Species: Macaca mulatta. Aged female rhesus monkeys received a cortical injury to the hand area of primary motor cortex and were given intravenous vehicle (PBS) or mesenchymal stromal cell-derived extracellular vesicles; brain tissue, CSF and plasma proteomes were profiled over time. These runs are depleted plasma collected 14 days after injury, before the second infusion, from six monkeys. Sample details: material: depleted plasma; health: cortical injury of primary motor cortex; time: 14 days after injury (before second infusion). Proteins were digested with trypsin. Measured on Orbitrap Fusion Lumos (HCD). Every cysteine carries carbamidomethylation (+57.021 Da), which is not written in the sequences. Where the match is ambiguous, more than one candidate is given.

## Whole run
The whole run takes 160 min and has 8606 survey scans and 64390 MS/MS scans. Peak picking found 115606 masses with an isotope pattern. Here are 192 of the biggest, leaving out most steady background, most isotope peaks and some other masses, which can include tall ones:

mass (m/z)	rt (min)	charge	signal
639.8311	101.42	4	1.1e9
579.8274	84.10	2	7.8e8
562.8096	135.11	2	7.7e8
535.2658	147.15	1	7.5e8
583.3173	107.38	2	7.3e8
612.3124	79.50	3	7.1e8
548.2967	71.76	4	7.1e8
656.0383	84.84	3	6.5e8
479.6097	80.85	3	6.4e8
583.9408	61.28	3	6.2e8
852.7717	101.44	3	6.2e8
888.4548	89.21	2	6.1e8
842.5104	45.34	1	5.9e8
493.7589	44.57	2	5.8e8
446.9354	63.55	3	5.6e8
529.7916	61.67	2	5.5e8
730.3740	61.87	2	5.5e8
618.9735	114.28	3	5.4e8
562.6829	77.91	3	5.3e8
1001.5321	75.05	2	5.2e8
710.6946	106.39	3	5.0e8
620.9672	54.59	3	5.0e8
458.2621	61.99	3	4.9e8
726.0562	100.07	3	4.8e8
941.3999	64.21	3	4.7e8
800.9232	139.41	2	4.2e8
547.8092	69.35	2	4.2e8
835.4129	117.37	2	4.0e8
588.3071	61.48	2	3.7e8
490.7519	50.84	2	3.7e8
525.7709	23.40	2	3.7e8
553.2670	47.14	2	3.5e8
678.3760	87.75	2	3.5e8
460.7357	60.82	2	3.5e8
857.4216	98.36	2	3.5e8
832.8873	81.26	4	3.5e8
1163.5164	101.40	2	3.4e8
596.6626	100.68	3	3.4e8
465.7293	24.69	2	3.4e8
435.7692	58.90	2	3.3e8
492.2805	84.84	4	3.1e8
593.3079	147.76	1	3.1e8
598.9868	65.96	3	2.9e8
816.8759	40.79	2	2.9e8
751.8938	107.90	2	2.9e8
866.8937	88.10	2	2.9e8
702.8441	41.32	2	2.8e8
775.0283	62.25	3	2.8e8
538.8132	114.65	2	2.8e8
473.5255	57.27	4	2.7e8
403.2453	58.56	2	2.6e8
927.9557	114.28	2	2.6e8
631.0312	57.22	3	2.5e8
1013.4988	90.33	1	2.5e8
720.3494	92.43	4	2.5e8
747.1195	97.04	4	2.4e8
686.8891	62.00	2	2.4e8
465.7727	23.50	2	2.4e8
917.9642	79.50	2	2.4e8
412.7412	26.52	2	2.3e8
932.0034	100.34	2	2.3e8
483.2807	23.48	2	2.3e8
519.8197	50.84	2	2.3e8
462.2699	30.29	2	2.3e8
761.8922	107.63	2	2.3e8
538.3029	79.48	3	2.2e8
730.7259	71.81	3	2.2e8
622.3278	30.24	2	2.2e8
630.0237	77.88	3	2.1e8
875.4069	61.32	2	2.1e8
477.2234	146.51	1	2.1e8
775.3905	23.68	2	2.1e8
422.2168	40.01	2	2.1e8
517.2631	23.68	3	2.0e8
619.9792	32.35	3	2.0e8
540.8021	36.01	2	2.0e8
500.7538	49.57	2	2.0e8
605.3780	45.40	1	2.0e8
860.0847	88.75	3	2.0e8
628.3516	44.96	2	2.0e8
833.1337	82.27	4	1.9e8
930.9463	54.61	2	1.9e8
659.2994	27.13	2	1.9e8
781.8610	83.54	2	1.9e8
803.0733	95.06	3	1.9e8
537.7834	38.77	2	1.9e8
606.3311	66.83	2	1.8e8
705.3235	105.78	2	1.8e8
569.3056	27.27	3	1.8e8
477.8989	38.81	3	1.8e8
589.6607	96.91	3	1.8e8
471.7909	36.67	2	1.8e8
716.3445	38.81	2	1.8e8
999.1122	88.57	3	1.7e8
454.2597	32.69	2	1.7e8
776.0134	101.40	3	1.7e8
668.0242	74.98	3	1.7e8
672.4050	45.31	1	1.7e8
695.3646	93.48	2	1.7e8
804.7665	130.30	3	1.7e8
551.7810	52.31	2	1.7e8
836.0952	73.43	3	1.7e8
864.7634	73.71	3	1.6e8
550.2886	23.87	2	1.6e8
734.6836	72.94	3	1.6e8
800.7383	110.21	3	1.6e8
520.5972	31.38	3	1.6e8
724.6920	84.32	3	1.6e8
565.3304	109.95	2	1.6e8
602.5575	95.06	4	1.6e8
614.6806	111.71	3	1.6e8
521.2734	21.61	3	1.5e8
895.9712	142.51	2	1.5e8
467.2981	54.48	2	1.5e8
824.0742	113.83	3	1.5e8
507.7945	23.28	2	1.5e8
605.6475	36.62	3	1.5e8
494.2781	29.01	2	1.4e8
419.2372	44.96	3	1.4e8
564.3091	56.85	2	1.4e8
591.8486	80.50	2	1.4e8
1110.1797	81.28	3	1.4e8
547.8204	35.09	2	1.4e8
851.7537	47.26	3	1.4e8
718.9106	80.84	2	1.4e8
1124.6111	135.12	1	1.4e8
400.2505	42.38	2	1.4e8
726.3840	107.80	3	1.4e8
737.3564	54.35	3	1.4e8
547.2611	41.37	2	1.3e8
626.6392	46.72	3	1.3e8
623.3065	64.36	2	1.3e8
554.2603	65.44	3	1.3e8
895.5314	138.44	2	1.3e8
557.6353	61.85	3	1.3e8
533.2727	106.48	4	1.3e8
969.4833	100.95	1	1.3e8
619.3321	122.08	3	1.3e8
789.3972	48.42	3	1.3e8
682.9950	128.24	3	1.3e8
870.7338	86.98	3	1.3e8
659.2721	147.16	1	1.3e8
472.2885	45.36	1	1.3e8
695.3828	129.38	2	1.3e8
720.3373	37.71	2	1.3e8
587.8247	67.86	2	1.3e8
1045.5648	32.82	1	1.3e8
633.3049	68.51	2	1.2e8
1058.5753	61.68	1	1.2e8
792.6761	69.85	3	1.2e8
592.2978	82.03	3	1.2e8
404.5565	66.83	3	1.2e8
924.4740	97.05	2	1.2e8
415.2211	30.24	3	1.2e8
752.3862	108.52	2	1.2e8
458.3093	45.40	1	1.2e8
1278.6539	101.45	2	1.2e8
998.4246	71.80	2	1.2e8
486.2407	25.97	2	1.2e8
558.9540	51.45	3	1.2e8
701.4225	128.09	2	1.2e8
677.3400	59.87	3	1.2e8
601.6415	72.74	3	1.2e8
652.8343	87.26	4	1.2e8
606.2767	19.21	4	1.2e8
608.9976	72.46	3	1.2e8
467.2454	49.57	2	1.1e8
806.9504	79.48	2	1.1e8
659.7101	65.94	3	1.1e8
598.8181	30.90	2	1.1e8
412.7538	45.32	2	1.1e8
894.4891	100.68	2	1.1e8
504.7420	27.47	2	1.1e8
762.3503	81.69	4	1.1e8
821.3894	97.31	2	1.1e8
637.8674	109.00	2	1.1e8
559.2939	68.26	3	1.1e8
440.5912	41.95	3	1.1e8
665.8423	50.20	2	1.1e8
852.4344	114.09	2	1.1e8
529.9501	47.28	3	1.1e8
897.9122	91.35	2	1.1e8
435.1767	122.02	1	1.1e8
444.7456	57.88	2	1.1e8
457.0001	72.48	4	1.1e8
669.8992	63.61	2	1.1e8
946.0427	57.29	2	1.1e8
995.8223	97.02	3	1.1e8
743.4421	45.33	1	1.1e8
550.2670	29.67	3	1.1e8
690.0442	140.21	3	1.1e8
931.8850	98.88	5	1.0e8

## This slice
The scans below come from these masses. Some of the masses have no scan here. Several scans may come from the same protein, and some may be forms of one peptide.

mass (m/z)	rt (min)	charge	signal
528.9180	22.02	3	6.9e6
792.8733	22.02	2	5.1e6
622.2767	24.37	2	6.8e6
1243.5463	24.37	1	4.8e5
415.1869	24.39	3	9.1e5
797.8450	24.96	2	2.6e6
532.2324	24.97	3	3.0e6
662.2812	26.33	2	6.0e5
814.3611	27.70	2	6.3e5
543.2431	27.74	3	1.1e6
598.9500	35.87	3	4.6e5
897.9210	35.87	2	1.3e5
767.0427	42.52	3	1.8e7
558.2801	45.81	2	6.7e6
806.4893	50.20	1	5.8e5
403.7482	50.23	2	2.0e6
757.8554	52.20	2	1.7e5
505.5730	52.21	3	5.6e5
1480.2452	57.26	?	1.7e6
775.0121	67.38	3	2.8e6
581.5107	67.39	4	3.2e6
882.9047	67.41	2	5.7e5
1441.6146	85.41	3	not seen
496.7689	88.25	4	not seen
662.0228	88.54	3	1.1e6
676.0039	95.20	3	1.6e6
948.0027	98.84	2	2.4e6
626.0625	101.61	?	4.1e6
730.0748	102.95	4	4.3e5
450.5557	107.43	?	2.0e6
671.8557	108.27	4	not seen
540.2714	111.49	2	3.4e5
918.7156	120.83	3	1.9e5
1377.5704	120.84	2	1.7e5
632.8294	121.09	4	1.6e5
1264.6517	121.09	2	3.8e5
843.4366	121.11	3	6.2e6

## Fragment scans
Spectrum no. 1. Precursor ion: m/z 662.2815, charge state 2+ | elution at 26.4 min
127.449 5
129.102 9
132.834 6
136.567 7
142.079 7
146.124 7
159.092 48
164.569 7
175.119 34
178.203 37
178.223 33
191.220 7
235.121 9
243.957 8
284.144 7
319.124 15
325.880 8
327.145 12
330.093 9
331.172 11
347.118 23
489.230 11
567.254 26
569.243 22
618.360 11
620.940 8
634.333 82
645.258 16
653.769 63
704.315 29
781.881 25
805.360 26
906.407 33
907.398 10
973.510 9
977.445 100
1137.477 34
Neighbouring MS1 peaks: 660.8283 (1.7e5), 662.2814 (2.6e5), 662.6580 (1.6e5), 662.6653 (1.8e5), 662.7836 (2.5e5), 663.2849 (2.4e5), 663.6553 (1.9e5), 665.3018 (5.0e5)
Putative peptide: WCATTHNYDR, 99%
Protein: Hepatocyte growth factor activator serine protease (HGFAC, A0A5F7ZAV1)
Peak identities: y8 (977.45), parent-NH3++ (653.77), immonium W (159.09), y9 (1137.48), y1 (175.12), y7 (906.41), y5 (704.32), y4 (567.25), y6 (805.36), b2 (347.12), y9++ (569.24), a2 (319.12), y8++ (489.23)

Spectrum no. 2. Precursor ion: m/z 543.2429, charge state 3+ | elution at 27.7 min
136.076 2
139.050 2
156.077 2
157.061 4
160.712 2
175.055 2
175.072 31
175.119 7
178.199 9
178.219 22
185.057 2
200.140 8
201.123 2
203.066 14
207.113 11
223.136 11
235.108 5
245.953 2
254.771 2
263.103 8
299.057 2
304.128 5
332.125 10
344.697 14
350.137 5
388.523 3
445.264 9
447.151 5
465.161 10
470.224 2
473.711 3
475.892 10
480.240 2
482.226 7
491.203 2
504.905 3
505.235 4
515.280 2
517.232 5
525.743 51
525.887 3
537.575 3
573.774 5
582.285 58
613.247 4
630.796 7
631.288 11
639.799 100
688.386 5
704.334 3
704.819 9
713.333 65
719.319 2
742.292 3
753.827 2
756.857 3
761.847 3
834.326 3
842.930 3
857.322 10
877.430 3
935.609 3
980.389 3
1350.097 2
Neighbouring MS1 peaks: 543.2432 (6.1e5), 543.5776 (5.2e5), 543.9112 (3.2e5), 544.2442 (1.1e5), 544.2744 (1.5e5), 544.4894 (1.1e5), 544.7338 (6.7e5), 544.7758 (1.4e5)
Putative peptide: DSFDISCDKDNRR, 99%
Protein: Cathelicidin antimicrobial peptide (CAMP, Q9GLV5)
Peak identities: y10++ (639.80), y11++ (713.33), y9++ (582.29), y8++ (525.74), a2 (175.07), b2 (203.07), y5++ (344.70), y10-NH3++ (631.29), y3++ (223.14), int(SF-CO) (207.11), b3-H2O (332.13), y11+++ (475.89), b4 (465.16), y11-NH3++ (704.82), y3 (445.26), int(FD) (263.10), y10-H2O++ (630.80), y1 (175.12), y7++ (482.23), y9-NH3++ (573.77), y8-NH3++ (517.23), int(SF) (235.11), b3 (350.14), y5 (688.39), b4-H2O (447.15), y12+++ isotope (505.24), y11-H2O++ (704.33), y12+++ (504.91), y7-NH3++ (473.71), int(IS) (201.12), b2-H2O (185.06)

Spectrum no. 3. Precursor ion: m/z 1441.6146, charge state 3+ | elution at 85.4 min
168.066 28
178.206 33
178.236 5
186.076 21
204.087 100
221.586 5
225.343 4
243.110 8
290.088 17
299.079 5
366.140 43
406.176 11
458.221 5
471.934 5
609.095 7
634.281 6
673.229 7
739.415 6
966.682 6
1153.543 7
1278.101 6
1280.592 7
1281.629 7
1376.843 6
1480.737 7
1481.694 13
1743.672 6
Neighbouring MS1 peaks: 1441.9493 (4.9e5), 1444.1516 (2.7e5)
Putative peptide: unknown

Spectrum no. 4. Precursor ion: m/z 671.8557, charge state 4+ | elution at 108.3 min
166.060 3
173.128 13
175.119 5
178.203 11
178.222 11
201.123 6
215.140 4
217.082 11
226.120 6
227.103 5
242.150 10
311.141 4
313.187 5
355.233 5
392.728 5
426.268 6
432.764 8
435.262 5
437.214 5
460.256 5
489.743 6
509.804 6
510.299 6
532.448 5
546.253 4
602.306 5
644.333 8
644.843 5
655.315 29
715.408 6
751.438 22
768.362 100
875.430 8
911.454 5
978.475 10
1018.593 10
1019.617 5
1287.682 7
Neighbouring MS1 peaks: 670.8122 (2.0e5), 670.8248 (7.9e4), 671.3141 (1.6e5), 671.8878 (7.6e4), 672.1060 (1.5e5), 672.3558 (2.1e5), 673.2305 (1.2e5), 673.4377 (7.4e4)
Putative peptide: IQLAPDILATLPEPASPGHQSCGRR, 90%
Protein: Hepatocyte growth factor activator serine protease (HGFAC, A0A5F7ZAV1)
Peak identities: y14++ (768.36), y12++ (655.32), b7 (751.44), b2 (242.15), b10-H2O (1018.59), y16++ (875.43), b4 (426.27), int(PE) (227.10), y1 (175.12), y12+++ (437.21), b3 (355.23), int(QLA) (313.19), int(TL) (215.14)

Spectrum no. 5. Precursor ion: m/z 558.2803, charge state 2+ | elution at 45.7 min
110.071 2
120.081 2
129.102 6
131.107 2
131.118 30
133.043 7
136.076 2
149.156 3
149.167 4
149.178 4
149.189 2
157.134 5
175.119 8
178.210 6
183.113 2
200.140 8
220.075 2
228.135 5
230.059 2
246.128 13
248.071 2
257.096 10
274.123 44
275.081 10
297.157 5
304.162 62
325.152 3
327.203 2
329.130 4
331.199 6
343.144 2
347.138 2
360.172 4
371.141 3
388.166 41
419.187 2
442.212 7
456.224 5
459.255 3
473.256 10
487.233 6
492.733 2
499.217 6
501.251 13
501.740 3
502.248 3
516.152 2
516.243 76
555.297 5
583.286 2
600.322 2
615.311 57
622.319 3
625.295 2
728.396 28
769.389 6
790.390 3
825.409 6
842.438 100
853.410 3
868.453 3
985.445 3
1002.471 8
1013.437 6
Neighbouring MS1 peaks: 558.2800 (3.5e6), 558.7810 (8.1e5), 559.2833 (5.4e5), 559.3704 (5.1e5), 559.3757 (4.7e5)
Putative peptide: LCNIVPDER, 99%
Protein: Hepatocyte growth factor activator serine protease (HGFAC, A0A5F7ZAV1)
Peak identities: y7 (842.44), y4 (516.24), y2 (304.16), y5 (615.31), b2 (274.12), b3 (388.17), y6 (728.40), a2 (246.13), b4 (501.25), int(CN) (275.08), a4 (473.26), y8 (1002.47), y1 (175.12), int(NI-CO) (200.14), immonium C(cam) (133.04), y4-NH3 (499.22), int(CNIV) (487.23), y7-NH3 (825.41), int(NI) (228.14), a3 (360.17), b3-NH3 (371.14), y8++ (501.74), y8-NH3 (985.45), y3 (419.19), b5 (600.32), y8-H2O++ (492.73), int(NIV) (327.20)

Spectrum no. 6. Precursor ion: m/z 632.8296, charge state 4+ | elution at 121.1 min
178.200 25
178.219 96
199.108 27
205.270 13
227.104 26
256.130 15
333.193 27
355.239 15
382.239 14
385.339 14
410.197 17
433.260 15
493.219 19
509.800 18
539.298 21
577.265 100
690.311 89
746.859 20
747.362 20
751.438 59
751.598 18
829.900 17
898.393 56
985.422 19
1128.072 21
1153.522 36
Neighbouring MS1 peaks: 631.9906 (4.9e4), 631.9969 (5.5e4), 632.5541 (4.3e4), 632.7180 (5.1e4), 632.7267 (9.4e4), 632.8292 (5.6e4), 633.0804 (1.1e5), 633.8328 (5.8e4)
Against scan 4, the neutral mass is about 156.10 Da lighter. The peaks in common include scan 4's b3 and b7. Moved by the same mass, divided by the ion's charge: scan 4's y12++ to 577.27 (y11++ here), y14++ to 690.31 (y13++ here).
Putative peptide: IQLAPDILATLPEPASPGHQSCGR, 90%
Protein: Hepatocyte growth factor activator serine protease (HGFAC, A0A5F7ZAV1)
Peak identities: y11++ (577.27), y13++ (690.31), b7 (751.44), y8 (898.39), y11 (1153.52), int(PE-CO) (199.11), int(PE) (227.10), y14++ isotope (747.36), y14++ (746.86), y9++ (493.22), y9 (985.42), b3 (355.24), int(PAS) (256.13)

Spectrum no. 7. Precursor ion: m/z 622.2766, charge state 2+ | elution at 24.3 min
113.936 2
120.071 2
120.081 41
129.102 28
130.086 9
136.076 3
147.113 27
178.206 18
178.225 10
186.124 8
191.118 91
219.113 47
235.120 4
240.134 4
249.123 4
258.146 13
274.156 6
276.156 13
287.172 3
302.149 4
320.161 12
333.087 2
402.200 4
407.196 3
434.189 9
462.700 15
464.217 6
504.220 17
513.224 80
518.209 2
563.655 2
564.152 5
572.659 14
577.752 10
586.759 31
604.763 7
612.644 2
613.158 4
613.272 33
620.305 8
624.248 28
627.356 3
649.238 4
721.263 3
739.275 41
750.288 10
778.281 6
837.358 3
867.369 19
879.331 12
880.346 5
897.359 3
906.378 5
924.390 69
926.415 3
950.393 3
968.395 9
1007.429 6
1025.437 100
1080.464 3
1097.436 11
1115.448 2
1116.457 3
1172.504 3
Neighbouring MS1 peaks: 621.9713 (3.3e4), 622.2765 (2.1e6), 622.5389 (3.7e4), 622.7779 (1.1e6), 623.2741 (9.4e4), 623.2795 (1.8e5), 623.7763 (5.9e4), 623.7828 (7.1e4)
Putative peptide: AFTGKDCGMEK, 99%
Protein: Hepatocyte growth factor activator serine protease (HGFAC, A0A5F7ZAV1)
Peak identities: y9 (1025.44), a2 (191.12), y9++ (513.22), y8 (924.39), b2 (219.11), y6 (739.28), immonium F (120.08), parent-H2O++ (613.27), y10++ (586.76), y5 (624.25), y1-H2O (129.10), y1 (147.11), y7 (867.37), y9-H2O++ (504.22), y8++ (462.70), y2 (276.16), y2-H2O (258.15), b3 (320.16), b10 (1097.44), y10-H2O++ (577.75), y1-NH3 (130.09), y7++ (434.19), b9 (968.40), int(GK) (186.12), b6 (620.31), y9-H2O (1007.43), y4 (464.22), y8-H2O (906.38), int(TGKD) (402.20), b3-H2O (302.15), int(FT) (249.12), int(TGK) (287.17), b9-H2O (950.39), y3 (407.20), y6-H2O (721.26), y10 (1172.50), b8 (837.36), int(DCG) (333.09)

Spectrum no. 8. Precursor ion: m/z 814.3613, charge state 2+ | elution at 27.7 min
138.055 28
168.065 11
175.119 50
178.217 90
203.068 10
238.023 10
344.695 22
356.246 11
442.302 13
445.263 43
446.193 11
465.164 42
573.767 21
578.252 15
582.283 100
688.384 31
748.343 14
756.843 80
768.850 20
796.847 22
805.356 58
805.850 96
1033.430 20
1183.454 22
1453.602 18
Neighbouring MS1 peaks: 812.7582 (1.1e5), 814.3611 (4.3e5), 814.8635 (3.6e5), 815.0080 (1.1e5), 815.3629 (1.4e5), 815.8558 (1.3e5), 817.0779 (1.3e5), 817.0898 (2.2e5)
The same neutral mass as scan 2, at another charge and at about the same time. Shared peaks include that scan's b2, b4, y1, y3, y5 and y9++.
Putative peptide: DSFDISCDKDNRR, 99%
Protein: Cathelicidin antimicrobial peptide (CAMP, Q9GLV5)
Peak identities: y9++ (582.28), parent-NH3++ (805.85), y12++ (756.84), parent-H2O++ (805.36), y1 (175.12), y3 (445.26), b4 (465.16), y5 (688.38), b10 (1183.45), y9-NH3++ (573.77), b12 (1453.60), b5 (578.25), y12-NH3++ (748.34), b2 (203.07)

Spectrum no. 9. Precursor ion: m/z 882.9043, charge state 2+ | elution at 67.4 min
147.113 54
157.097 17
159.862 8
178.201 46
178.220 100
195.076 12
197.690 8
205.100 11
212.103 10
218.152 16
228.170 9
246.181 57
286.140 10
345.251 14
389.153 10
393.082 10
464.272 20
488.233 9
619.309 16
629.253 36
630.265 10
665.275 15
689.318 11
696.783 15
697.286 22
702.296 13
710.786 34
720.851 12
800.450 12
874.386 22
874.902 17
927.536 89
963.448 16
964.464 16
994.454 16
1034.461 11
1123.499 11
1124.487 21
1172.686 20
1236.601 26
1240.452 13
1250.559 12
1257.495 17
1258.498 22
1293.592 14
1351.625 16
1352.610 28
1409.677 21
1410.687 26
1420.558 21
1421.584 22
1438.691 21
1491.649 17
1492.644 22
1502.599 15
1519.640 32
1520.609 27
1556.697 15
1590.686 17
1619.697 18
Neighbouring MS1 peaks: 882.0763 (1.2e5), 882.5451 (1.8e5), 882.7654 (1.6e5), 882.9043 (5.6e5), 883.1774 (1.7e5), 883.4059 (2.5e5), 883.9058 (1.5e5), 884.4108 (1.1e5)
Putative peptide: NPDSDERPWCYVVK, 99%
Protein: Hepatocyte growth factor activator serine protease (HGFAC, A0A5F7ZAV1)
Peak identities: y2 (246.18), y1 (147.11), b10++ (629.25), b11++ (710.79), b12 (1519.64), y9 (1236.60), b10 isotope (1258.50), parent-NH3++ (874.39), b11 (1420.56), y11 (1438.69), b10 (1257.50), y10 (1351.63), b12-NH3 (1502.60), y3 (345.25), b10-NH3 (1240.45), b2-NH3 (195.08), b2 (212.10), y2-H2O (228.17)

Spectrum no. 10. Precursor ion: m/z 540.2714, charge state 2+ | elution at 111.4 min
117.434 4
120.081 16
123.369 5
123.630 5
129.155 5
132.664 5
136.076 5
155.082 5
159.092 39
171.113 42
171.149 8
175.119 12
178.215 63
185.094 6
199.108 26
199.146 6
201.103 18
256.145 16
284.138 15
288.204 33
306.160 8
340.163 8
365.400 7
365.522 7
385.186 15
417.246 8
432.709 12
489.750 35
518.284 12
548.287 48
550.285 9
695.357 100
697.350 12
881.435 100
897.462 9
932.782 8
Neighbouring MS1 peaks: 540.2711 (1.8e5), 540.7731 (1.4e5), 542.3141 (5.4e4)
Putative peptide: TPWFMEIR, 99%
Protein: Complement receptor type 2 (EGK_01708, G7MEP7)
Peak identities: y5 (695.36), y6 (881.44), y4 (548.29), a2 (171.11), immonium W (159.09), y7++ (489.75), y2 (288.20), b2 (199.11), int(PW-CO) (256.15), immonium F (120.08), b3 (385.19), int(PW) (284.14), y6-NH3++ (432.71), y1 (175.12), y3 (417.25)

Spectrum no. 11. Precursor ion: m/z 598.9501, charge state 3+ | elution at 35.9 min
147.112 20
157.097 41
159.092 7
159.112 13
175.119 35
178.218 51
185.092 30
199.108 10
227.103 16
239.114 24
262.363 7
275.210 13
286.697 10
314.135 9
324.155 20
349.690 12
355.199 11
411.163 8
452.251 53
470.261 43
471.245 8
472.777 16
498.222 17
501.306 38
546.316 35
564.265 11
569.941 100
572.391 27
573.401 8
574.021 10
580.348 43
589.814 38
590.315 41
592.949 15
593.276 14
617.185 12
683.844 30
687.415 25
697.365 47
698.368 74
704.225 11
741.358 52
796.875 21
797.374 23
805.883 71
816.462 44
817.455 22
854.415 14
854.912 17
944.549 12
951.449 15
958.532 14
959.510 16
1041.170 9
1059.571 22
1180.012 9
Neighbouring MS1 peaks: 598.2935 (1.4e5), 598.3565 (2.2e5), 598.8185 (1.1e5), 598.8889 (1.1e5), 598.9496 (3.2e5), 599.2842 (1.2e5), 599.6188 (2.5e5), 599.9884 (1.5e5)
Putative peptide: SPEDCDFKEDGLVKR, 99%
Protein: Cathelicidin antimicrobial peptide (CAMP, Q9GLV5)
Peak identities: y14+++ (569.94), y13++ (805.88), y12++ (741.36), y7 (816.46), a2 (157.10), y1 (175.12), y9++ (546.32), y11++ (683.84), b2 (185.09), y5 (572.39), y6 (687.42), y13-NH3++ (797.37), y13-H2O++ (796.88), y14++ isotope (854.91), y8++ (472.78), parent-H2O+++ (592.95), y14++ (854.42), parent-NH3+++ (593.28), int(PEDCD) (617.19), y8 (944.55), b6 (704.23), y5++ (286.70), b3 (314.14)

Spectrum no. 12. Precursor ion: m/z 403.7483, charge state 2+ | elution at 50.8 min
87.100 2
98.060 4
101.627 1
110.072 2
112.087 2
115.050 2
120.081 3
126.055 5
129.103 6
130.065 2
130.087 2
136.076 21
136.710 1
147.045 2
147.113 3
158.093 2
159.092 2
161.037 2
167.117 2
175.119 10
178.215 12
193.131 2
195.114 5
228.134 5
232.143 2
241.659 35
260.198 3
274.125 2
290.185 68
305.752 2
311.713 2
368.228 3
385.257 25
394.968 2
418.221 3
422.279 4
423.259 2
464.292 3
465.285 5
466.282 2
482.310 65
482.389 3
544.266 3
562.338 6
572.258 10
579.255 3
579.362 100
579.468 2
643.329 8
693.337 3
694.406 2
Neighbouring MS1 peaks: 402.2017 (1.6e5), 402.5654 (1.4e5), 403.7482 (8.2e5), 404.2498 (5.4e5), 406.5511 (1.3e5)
Putative peptide: GGLPPPLR, 99%
Protein: Hepatocyte growth factor activator serine protease (HGFAC, A0A5F7ZAV1)
Peak identities: y5 (579.36), y5++ (290.19), y4 (482.31), y4++ (241.66), y3 (385.26), y1 (175.12), y5-NH3 (562.34), b3 (228.13), y4-NH3 (465.29), int(PP) (195.11), y3-NH3 (368.23), immonium R-NH3 (112.09), y1-NH3 (158.09), int(PP-CO) (167.12), b2 (115.05)

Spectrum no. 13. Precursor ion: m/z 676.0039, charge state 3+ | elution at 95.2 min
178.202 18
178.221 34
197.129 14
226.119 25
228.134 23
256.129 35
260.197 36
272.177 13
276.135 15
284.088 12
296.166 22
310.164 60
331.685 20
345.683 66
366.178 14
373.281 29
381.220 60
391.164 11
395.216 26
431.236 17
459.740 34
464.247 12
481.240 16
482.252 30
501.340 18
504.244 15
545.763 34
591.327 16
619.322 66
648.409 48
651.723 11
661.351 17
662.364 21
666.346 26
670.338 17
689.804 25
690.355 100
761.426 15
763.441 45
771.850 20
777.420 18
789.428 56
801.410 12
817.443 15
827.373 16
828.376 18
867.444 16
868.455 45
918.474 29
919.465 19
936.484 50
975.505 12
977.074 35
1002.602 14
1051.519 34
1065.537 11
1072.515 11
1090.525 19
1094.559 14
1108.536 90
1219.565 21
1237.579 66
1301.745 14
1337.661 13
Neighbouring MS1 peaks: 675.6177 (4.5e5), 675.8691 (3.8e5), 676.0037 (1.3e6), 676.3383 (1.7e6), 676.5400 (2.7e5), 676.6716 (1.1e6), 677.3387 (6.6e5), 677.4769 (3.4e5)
Putative peptide: DAPVATNDPAREVREETR, 60%
Protein: Sialic acid binding Ig like lectin 6 (SIGLEC6, A0A1D5QLK9), if the peptide is right
Peak identities: y5 (690.36), b11 (1108.54), y5++ (345.68), b12 (1237.58), y6 (789.43), a3 (256.13), y7++ (459.74), b11-H2O++ (545.76), y7 (918.47), y6++ (395.22), b12-H2O (1219.57), b11-H2O (1090.53), parent-NH3+++ (670.34)

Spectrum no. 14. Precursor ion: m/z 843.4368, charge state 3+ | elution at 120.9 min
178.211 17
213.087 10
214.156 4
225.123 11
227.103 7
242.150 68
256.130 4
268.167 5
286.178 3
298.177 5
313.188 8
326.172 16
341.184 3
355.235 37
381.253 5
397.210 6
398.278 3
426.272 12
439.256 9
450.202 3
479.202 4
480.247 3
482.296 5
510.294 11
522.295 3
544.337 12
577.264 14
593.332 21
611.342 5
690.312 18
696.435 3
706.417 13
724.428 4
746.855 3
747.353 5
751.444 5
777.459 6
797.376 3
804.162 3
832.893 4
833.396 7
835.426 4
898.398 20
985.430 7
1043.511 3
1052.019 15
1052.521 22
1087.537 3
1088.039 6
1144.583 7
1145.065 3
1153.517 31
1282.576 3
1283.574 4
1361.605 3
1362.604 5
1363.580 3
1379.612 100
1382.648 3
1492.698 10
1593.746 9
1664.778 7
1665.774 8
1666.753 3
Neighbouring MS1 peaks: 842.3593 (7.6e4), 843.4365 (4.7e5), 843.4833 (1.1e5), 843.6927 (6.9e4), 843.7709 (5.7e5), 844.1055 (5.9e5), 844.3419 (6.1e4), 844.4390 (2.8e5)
The same neutral mass as scan 6, at another charge and at about the same time. Recurring here: that scan's b3, b7, y8, y9, y11, y11++, y13++ and y14++.
Putative peptide: IQLAPDILATLPEPASPGHQSCGR, 99%
Protein: Hepatocyte growth factor activator serine protease (HGFAC, A0A5F7ZAV1)
Peak identities: y13 (1379.61), b2 (242.15), b3 (355.24), y11 (1153.52), y20++ isotope (1052.52), y8 (898.40), y13++ (690.31), int(PDI) (326.17), y20++ (1052.02), y11++ (577.26), b4 (426.27), int(PDILA) (510.29), b2-NH3 (225.12), y14 (1492.70), int(PD) (213.09), y15 (1593.75), int(PDIL) (439.26), int(QLA) (313.19), y16 isotope (1665.77), y9 (985.43), y16 (1664.78), int(PE) (227.10), y16++ isotope (833.40), int(LAPD) (397.21), y21++ isotope (1088.04), int(PDILAT) (611.34), y13-H2O isotope (1362.60), b7 (751.44), y14++ isotope (747.35), int(LAT-H2O) (268.17), y16++ (832.89), int(PAS) (256.13), y4 (479.20), a2 (214.16), y13-H2O (1361.61), y14++ (746.86), a4 (398.28), int(LAT) (286.18), y15++ (797.38), y20-NH3++ (1043.51), y21++ (1087.54)

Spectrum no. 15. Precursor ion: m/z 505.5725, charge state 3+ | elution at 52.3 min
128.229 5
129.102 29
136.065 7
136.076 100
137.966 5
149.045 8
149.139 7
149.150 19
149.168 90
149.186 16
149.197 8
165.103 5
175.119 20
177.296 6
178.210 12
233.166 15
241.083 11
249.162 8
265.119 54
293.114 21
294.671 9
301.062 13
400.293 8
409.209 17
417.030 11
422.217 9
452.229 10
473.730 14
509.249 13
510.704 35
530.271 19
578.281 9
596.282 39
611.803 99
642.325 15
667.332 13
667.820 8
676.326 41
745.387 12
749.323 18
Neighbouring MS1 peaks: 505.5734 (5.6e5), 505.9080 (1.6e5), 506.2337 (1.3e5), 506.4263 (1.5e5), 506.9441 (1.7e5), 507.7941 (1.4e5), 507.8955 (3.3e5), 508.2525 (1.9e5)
Putative peptide: YEYLEGGDRWAR, 99%
Protein: Hepatocyte growth factor activator serine protease (HGFAC, A0A5F7ZAV1)
Peak identities: immonium Y (136.08), y10++ (611.80), a2 (265.12), y11++ (676.33), b2 (293.11), y1 (175.12), y9++ (530.27), y7++ (409.21), y8++ (473.73), y4++ (294.67), y11-NH3++ (667.82)

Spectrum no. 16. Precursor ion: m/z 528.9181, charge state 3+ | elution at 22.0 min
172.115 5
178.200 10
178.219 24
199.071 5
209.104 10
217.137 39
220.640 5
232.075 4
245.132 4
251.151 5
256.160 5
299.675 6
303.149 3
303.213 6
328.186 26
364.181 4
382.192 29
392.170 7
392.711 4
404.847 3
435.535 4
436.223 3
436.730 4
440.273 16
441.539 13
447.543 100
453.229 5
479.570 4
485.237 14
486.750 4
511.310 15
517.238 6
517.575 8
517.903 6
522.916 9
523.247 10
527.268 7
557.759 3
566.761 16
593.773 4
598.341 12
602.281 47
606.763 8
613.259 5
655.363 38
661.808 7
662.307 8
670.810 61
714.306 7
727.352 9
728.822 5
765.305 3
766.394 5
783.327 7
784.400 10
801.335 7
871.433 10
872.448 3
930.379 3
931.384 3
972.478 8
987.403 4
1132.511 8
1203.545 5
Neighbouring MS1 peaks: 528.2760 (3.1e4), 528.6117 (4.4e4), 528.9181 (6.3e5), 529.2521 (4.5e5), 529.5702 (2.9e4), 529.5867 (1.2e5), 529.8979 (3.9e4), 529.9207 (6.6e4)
Putative peptide: MLHACTSEGSAHRK, 99%
Protein: Hepatocyte growth factor activator serine protease (HGFAC, A0A5F7ZAV1)
Peak identities: y12+++ (447.54), y12++ (670.81), y11++ (602.28), a2 (217.14), y6 (655.36), b3 (382.19), y6++ (328.19), y3 (440.27), y10++ (566.76), y4 (511.31), y13+++ (485.24), y5 (598.34), y8 (871.43), int(HA) (209.10), parent-NH3+++ (523.25), y7 (784.40), parent-H2O+++ (522.92), y13++ (727.35), y9 (972.48), y10 (1132.51), y12-H2O++ isotope (662.31), b6 (714.31), b7-H2O++ (392.17), b7-H2O (783.33), y12-H2O++ (661.81), b7 (801.34), y5++ (299.68), y2 (303.21), y4++ (256.16), int(LH) (251.15), b5 (613.26), b4 (453.23), y7-H2O (766.39), y3++ (220.64), y11 (1203.55), b2 (245.13), b9 (987.40), int(AC) (232.08), y9++ (486.75), b3-H2O (364.18), y7++ (392.71), y11-NH3++ (593.77), b8 isotope (931.38), y8++ (436.22), y10-H2O++ (557.76), b8 (930.38)

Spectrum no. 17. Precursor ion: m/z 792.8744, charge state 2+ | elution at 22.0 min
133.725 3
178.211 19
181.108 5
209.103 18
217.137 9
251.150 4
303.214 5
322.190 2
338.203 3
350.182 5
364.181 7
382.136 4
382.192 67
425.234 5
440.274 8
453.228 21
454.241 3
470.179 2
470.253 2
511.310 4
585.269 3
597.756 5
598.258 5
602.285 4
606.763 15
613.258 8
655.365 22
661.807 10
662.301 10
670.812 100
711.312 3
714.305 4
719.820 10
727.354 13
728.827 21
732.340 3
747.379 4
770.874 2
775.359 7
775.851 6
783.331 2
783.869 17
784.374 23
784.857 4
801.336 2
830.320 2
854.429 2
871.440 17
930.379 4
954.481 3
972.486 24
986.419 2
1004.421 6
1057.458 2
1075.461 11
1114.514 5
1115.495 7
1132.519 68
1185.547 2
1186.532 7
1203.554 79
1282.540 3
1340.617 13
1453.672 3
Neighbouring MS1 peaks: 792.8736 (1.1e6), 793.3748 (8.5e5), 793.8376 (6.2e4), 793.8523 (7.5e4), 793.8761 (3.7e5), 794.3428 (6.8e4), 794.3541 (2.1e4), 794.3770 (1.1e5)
The same neutral mass as scan 16, in a different charge state and at about the same time. Recurring here: scan 16's y6, y8, y9, y10, y11, y11++, y12++ and y13++.
Putative peptide: MLHACTSEGSAHRK, 99%
Protein: Hepatocyte growth factor activator serine protease (HGFAC, A0A5F7ZAV1)
Peak identities: y12++ (670.81), y11 (1203.55), y10 (1132.52), b3 (382.19), y9 (972.49), parent-H2O++ isotope (784.37), y6 (655.37), b4 (453.23), int(HA) (209.10), y8 (871.44), parent-H2O++ (783.87), y13++ (727.35), y12 (1340.62), b13++ (719.82), y12-NH3++ (662.30), y12-H2O++ (661.81), a2 (217.14), y3 (440.27), b5 (613.26), y10-NH3 (1115.50), y11-NH3 (1186.53), b3-H2O (364.18), a4 (425.23), int(HA-CO) (181.11), y10-H2O (1114.51), y2 (303.21), b8 (930.38), y11++ (602.29), y4 (511.31), int(LH) (251.15), b6 (714.31), y9-H2O (954.48), b13-NH3++ (711.31), b12 (1282.54), b7-H2O (783.33), b7 (801.34), y11-H2O (1185.55), int(HACT) (470.18), int(LHA) (322.19)

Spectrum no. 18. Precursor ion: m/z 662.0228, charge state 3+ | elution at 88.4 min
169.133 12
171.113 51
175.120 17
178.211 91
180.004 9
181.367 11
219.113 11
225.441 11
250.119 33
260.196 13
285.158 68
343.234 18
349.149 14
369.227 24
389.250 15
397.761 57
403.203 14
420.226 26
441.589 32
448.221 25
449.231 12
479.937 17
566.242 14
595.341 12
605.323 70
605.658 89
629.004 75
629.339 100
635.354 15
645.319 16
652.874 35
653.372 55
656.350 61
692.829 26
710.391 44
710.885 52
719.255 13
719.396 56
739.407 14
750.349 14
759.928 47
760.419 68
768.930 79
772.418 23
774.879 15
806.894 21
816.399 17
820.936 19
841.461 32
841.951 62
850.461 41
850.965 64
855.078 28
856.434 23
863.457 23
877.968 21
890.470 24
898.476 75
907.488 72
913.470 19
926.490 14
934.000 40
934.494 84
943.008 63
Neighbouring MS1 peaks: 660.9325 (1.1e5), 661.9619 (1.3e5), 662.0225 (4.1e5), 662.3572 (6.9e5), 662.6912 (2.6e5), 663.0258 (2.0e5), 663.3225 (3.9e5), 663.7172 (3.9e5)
Putative peptide: VANYVDWINDRIRPPR, 99%
Protein: Hepatocyte growth factor activator serine protease (HGFAC, A0A5F7ZAV1)
Peak identities: y15+++ isotope (629.34), y14+++ isotope (605.66), y15-NH3++ (934.49), y12++ (768.93), y14-H2O++ (898.48), y15+++ (629.00), y14++ (907.49), y14+++ (605.32), b3 (285.16), y12-NH3++ (760.42), y13++ isotope (850.97), y15++ (943.01), y13-NH3++ (841.95), parent-NH3+++ (656.35), y6++ (397.76), y11++ (719.40), y10-NH3++ (653.37), y11-NH3++ (710.89), b2 (171.11), y12-H2O++ (759.93), y11-H2O++ (710.39), y13++ (850.46), y15-H2O++ (934.00), y10-H2O++ (652.87), y13-H2O++ (841.46), a4 (420.23), b4 (448.22), y3 (369.23), y1 (175.12), y6-NH3++ (389.25)

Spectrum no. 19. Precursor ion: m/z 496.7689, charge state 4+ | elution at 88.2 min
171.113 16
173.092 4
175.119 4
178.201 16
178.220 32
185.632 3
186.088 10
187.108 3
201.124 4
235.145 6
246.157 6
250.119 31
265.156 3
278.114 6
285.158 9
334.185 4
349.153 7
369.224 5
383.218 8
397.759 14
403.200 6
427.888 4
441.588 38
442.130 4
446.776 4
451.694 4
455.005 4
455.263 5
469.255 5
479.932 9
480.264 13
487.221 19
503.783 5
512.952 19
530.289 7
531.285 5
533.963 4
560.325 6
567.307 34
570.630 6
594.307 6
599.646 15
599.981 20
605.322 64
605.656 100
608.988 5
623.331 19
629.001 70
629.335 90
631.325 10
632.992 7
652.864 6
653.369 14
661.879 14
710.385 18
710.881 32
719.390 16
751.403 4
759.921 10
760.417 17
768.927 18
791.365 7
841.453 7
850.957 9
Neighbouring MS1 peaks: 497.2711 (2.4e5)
Same neutral mass as scan 18, in a different charge state and at about the same time. Shared peaks include that scan's b3, y1, y3, y6++, y11++, y12++, y14+++ and y15+++.
Putative peptide: VANYVDWINDRIRPPR, 99%
Protein: Hepatocyte growth factor activator serine protease (HGFAC, A0A5F7ZAV1)
Peak identities: y14+++ isotope (605.66), y15+++ isotope (629.34), y15+++ (629.00), y14+++ (605.32), y10+++ (441.59), y13+++ (567.31), y11-NH3++ (710.88), int(NY-CO) (250.12), y12+++ (512.95), y11-H2O++ (710.39), y12++ (768.93), y12-NH3++ (760.42), b2 (171.11), y11++ (719.39), y6++ (397.76), y10-NH3++ (653.37), y10++ (661.88), y11+++ isotope (480.26), int(AN) (186.09), y12-H2O++ (759.92), y11+++ (479.93), b3 (285.16), y13-H2O++ (841.45), int(ANY) (349.15), y10-H2O++ (652.86), y9-NH3++ (560.33), int(NY) (278.11), y8-NH3++ (503.78), y3 (369.22), y1 (175.12)

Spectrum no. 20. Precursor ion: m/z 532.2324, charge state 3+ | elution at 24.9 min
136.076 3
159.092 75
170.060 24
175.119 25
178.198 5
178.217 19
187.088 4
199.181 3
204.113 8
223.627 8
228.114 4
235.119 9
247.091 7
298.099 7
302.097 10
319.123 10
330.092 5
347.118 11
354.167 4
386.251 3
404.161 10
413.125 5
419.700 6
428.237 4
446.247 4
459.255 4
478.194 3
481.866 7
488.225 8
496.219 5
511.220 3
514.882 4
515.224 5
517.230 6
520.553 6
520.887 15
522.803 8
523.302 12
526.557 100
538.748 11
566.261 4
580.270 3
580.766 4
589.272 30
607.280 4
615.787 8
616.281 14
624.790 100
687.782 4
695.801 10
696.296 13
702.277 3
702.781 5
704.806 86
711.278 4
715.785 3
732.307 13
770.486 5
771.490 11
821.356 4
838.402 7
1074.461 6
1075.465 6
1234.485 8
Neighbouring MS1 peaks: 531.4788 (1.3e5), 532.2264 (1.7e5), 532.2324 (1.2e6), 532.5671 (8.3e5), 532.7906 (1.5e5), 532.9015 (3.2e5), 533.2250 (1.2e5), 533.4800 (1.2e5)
Relative to scan 1, this peptide measures about 271.13 Da heavier. The peaks in common include that scan's b2 and y1. Shifted by that mass, divided by the ion's charge: that scan's y8++ to 624.79 (y10++ here), y9++ to 704.81 (y11++ here).
Putative peptide: WCATTHNYDRDR, 99%
Protein: Hepatocyte growth factor activator serine protease (HGFAC, A0A5F7ZAV1)
Peak identities: parent-NH3+++ (526.56), y10++ (624.79), y11++ (704.81), immonium W (159.09), y9++ (589.27), y1 (175.12), y10-NH3++ (616.28), y11-NH3++ (696.30), b2 (347.12), y8++ (538.75), y11-H2O++ (695.80), a2 (319.12), y3++ (223.63), y10-H2O++ (615.79), y7++ (488.23), b11-NH3++ isotope (702.78), y3-H2O (428.24), y6-NH3 (821.36), y9-H2O++ isotope (580.77), y3 (446.25), y9-H2O++ (580.27), b11-NH3++ (702.28), immonium Y (136.08)

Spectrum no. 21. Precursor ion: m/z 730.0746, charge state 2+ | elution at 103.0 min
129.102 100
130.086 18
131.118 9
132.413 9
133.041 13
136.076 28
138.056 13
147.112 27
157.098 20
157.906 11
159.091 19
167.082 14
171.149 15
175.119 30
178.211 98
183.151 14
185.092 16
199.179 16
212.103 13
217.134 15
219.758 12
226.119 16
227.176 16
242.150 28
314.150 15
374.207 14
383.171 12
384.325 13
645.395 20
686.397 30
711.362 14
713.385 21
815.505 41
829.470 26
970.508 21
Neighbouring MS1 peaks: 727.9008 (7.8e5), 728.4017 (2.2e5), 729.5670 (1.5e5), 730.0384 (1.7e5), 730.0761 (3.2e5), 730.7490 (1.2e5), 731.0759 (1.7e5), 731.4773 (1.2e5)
Putative peptide: no confident match

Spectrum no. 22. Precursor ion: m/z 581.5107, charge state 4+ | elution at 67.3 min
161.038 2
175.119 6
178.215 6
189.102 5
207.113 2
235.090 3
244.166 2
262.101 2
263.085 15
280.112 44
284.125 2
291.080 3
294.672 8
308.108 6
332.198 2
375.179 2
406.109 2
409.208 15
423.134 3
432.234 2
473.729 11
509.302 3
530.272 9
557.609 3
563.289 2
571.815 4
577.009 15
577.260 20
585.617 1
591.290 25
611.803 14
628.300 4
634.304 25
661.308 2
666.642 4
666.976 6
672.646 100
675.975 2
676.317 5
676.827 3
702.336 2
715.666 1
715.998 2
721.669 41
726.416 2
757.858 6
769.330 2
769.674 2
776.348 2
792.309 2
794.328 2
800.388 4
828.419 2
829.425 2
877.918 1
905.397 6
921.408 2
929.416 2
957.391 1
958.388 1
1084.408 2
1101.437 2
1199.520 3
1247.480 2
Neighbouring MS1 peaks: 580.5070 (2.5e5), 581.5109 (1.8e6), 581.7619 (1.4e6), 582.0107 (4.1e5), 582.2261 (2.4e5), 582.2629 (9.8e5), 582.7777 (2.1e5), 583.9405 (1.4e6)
Against scan 15, the neutral mass is about 808.32 Da heavier. The peaks in common include scan 15's y1, y4++, y7++, y8++, y9++ and y10++. Moved by the same mass: scan 15's b2 to 1101.44 (b8 here).
Putative peptide: CFDETRYEYLEGGDRWAR, 99%
Protein: Hepatocyte growth factor activator serine protease (HGFAC, A0A5F7ZAV1)
Peak identities: y16+++ (672.65), a2 (280.11), y17+++ (721.67), y14+++ (591.29), y15+++ (634.30), parent-NH3++++ (577.26), y7++ (409.21), parent-H2O++++ (577.01), y10++ (611.80), y8++ (473.73), y9++ (530.27), y4++ (294.67), y1 (175.12), b2 (308.11), y12++ (757.86), y7-NH3 (800.39), y13+++ (557.61), b3 (423.13), b8-NH3 (1084.41), y8-NH3 (929.42), b9-NH3 (1247.48), y3 (432.23), b8 (1101.44), y14-NH3++ (877.92)

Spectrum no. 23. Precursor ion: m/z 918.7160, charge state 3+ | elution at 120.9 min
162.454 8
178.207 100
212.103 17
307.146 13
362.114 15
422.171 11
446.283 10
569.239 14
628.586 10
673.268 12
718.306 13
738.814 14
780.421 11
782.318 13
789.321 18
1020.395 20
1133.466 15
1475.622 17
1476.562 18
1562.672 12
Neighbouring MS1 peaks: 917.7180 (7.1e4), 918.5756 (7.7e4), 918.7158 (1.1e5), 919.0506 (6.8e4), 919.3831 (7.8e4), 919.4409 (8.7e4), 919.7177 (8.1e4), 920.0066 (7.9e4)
Putative peptide: CSNPDVYGADISPNMLCAGYFDCK, 90%
Protein: Hepatocyte growth factor activator serine protease (HGFAC, A0A5F7ZAV1)
Peak identities: y8 (1020.40), y6 (789.32), y12 (1475.62), int(NP) (212.10), y9 (1133.47), b3 (362.11), y4 (569.24), y2 (307.15), b6 (673.27), y13 (1562.67), y3 (422.17)

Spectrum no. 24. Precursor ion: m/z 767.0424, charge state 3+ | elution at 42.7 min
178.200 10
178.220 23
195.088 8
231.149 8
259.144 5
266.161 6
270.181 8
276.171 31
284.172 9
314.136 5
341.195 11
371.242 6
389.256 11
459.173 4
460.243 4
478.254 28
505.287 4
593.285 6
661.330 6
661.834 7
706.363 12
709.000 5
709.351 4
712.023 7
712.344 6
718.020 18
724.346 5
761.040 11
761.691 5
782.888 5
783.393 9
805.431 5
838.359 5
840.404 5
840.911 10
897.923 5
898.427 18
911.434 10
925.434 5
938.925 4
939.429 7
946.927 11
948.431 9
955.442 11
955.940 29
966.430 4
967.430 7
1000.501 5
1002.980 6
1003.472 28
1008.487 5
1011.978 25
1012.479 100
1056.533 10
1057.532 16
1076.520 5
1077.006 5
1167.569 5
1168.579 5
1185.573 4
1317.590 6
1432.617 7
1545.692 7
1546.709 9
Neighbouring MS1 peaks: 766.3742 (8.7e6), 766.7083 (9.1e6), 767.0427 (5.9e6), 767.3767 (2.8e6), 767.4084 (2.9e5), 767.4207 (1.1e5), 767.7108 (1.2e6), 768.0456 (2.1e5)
Putative peptide: FKITTSMQKDTPQEMEQTR, 40%
Protein: Cullin-2 (CUL2, F7HJX2), if the peptide is right
Peak identities: b17++ (1012.48), b2 (276.17), y16++ (955.94), b17-H2O++ (1003.47), y18+++ (718.02), parent-H2O+++ (761.04), b3 (389.26), y16-H2O++ (946.93), b3-H2O (371.24), int(DTP) (314.14), b2-NH3 (259.14), y18++ (1076.52), b8-H2O++ (460.24)
Probably mixed in: FKLDDDLEHQGGHVLDHGHK (3+), giving y2 (284.17), y3 (341.20), y4 (478.25), y6 (706.36), y7 (805.43), y10 (1056.53)

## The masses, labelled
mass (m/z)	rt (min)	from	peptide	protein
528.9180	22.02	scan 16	MLHACTSEGSAHRK	HGFAC
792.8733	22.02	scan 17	MLHACTSEGSAHRK	HGFAC
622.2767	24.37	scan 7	AFTGKDCGMEK	HGFAC
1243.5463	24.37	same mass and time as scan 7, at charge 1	AFTGKDCGMEK	HGFAC
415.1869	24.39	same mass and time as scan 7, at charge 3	AFTGKDCGMEK	HGFAC
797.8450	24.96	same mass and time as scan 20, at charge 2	WCATTHNYDRDR	HGFAC
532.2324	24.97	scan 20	WCATTHNYDRDR	HGFAC
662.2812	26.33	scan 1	WCATTHNYDR	HGFAC
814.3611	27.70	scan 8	DSFDISCDKDNRR	CAMP
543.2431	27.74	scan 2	DSFDISCDKDNRR	CAMP
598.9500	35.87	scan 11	SPEDCDFKEDGLVKR	CAMP
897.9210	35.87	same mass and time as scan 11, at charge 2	SPEDCDFKEDGLVKR	CAMP
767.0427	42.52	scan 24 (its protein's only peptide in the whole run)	FKITTSMQKDTPQEMEQTR (only a guess)	CUL2, if the peptide is right (rests on one peptide)
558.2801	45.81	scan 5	LCNIVPDER	HGFAC
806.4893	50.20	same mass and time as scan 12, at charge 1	GGLPPPLR	HGFAC
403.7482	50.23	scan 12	GGLPPPLR	HGFAC
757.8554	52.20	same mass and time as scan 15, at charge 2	YEYLEGGDRWAR	HGFAC
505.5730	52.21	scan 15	YEYLEGGDRWAR	HGFAC
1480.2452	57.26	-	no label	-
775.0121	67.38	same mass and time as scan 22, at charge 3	CFDETRYEYLEGGDRWAR	HGFAC
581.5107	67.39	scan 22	CFDETRYEYLEGGDRWAR	HGFAC
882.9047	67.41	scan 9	NPDSDERPWCYVVK	HGFAC
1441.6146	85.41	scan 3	no label	-
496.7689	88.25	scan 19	VANYVDWINDRIRPPR	HGFAC
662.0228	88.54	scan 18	VANYVDWINDRIRPPR	HGFAC
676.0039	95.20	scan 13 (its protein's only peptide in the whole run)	DAPVATNDPAREVREETR (uncertain)	SIGLEC6, if the peptide is right (rests on one peptide)
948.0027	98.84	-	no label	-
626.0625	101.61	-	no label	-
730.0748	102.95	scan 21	no label	-
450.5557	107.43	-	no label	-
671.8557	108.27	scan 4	IQLAPDILATLPEPASPGHQSCGRR	HGFAC
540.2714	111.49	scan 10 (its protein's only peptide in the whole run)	TPWFMEIR	Complement receptor type 2 (G7MEP7) (rests on one peptide)
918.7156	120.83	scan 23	CSNPDVYGADISPNMLCAGYFDCK	HGFAC
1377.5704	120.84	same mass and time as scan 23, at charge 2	CSNPDVYGADISPNMLCAGYFDCK	HGFAC
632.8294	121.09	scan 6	IQLAPDILATLPEPASPGHQSCGR	HGFAC
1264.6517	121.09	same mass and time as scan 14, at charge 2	IQLAPDILATLPEPASPGHQSCGR	HGFAC
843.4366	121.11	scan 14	IQLAPDILATLPEPASPGHQSCGR	HGFAC

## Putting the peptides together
- Scans 1, 4, 5, 6, 7, 9, 12, 14, 15, 16, 17, 18, 19, 20, 22 and 23: 13 peptides of Hepatocyte growth factor activator serine protease (HGFAC, A0A5F7ZAV1). These scans cover residues 76-83, 113-138, 186-214, 272-280, 335-348, 368-392, 562-585 and 629-644 of its 650 residues.
- Scans 2, 8 and 11: 2 peptides of Cathelicidin antimicrobial peptide (CAMP, Q9GLV5). These scans cover residues 93-107 and 119-131 of its 170 residues.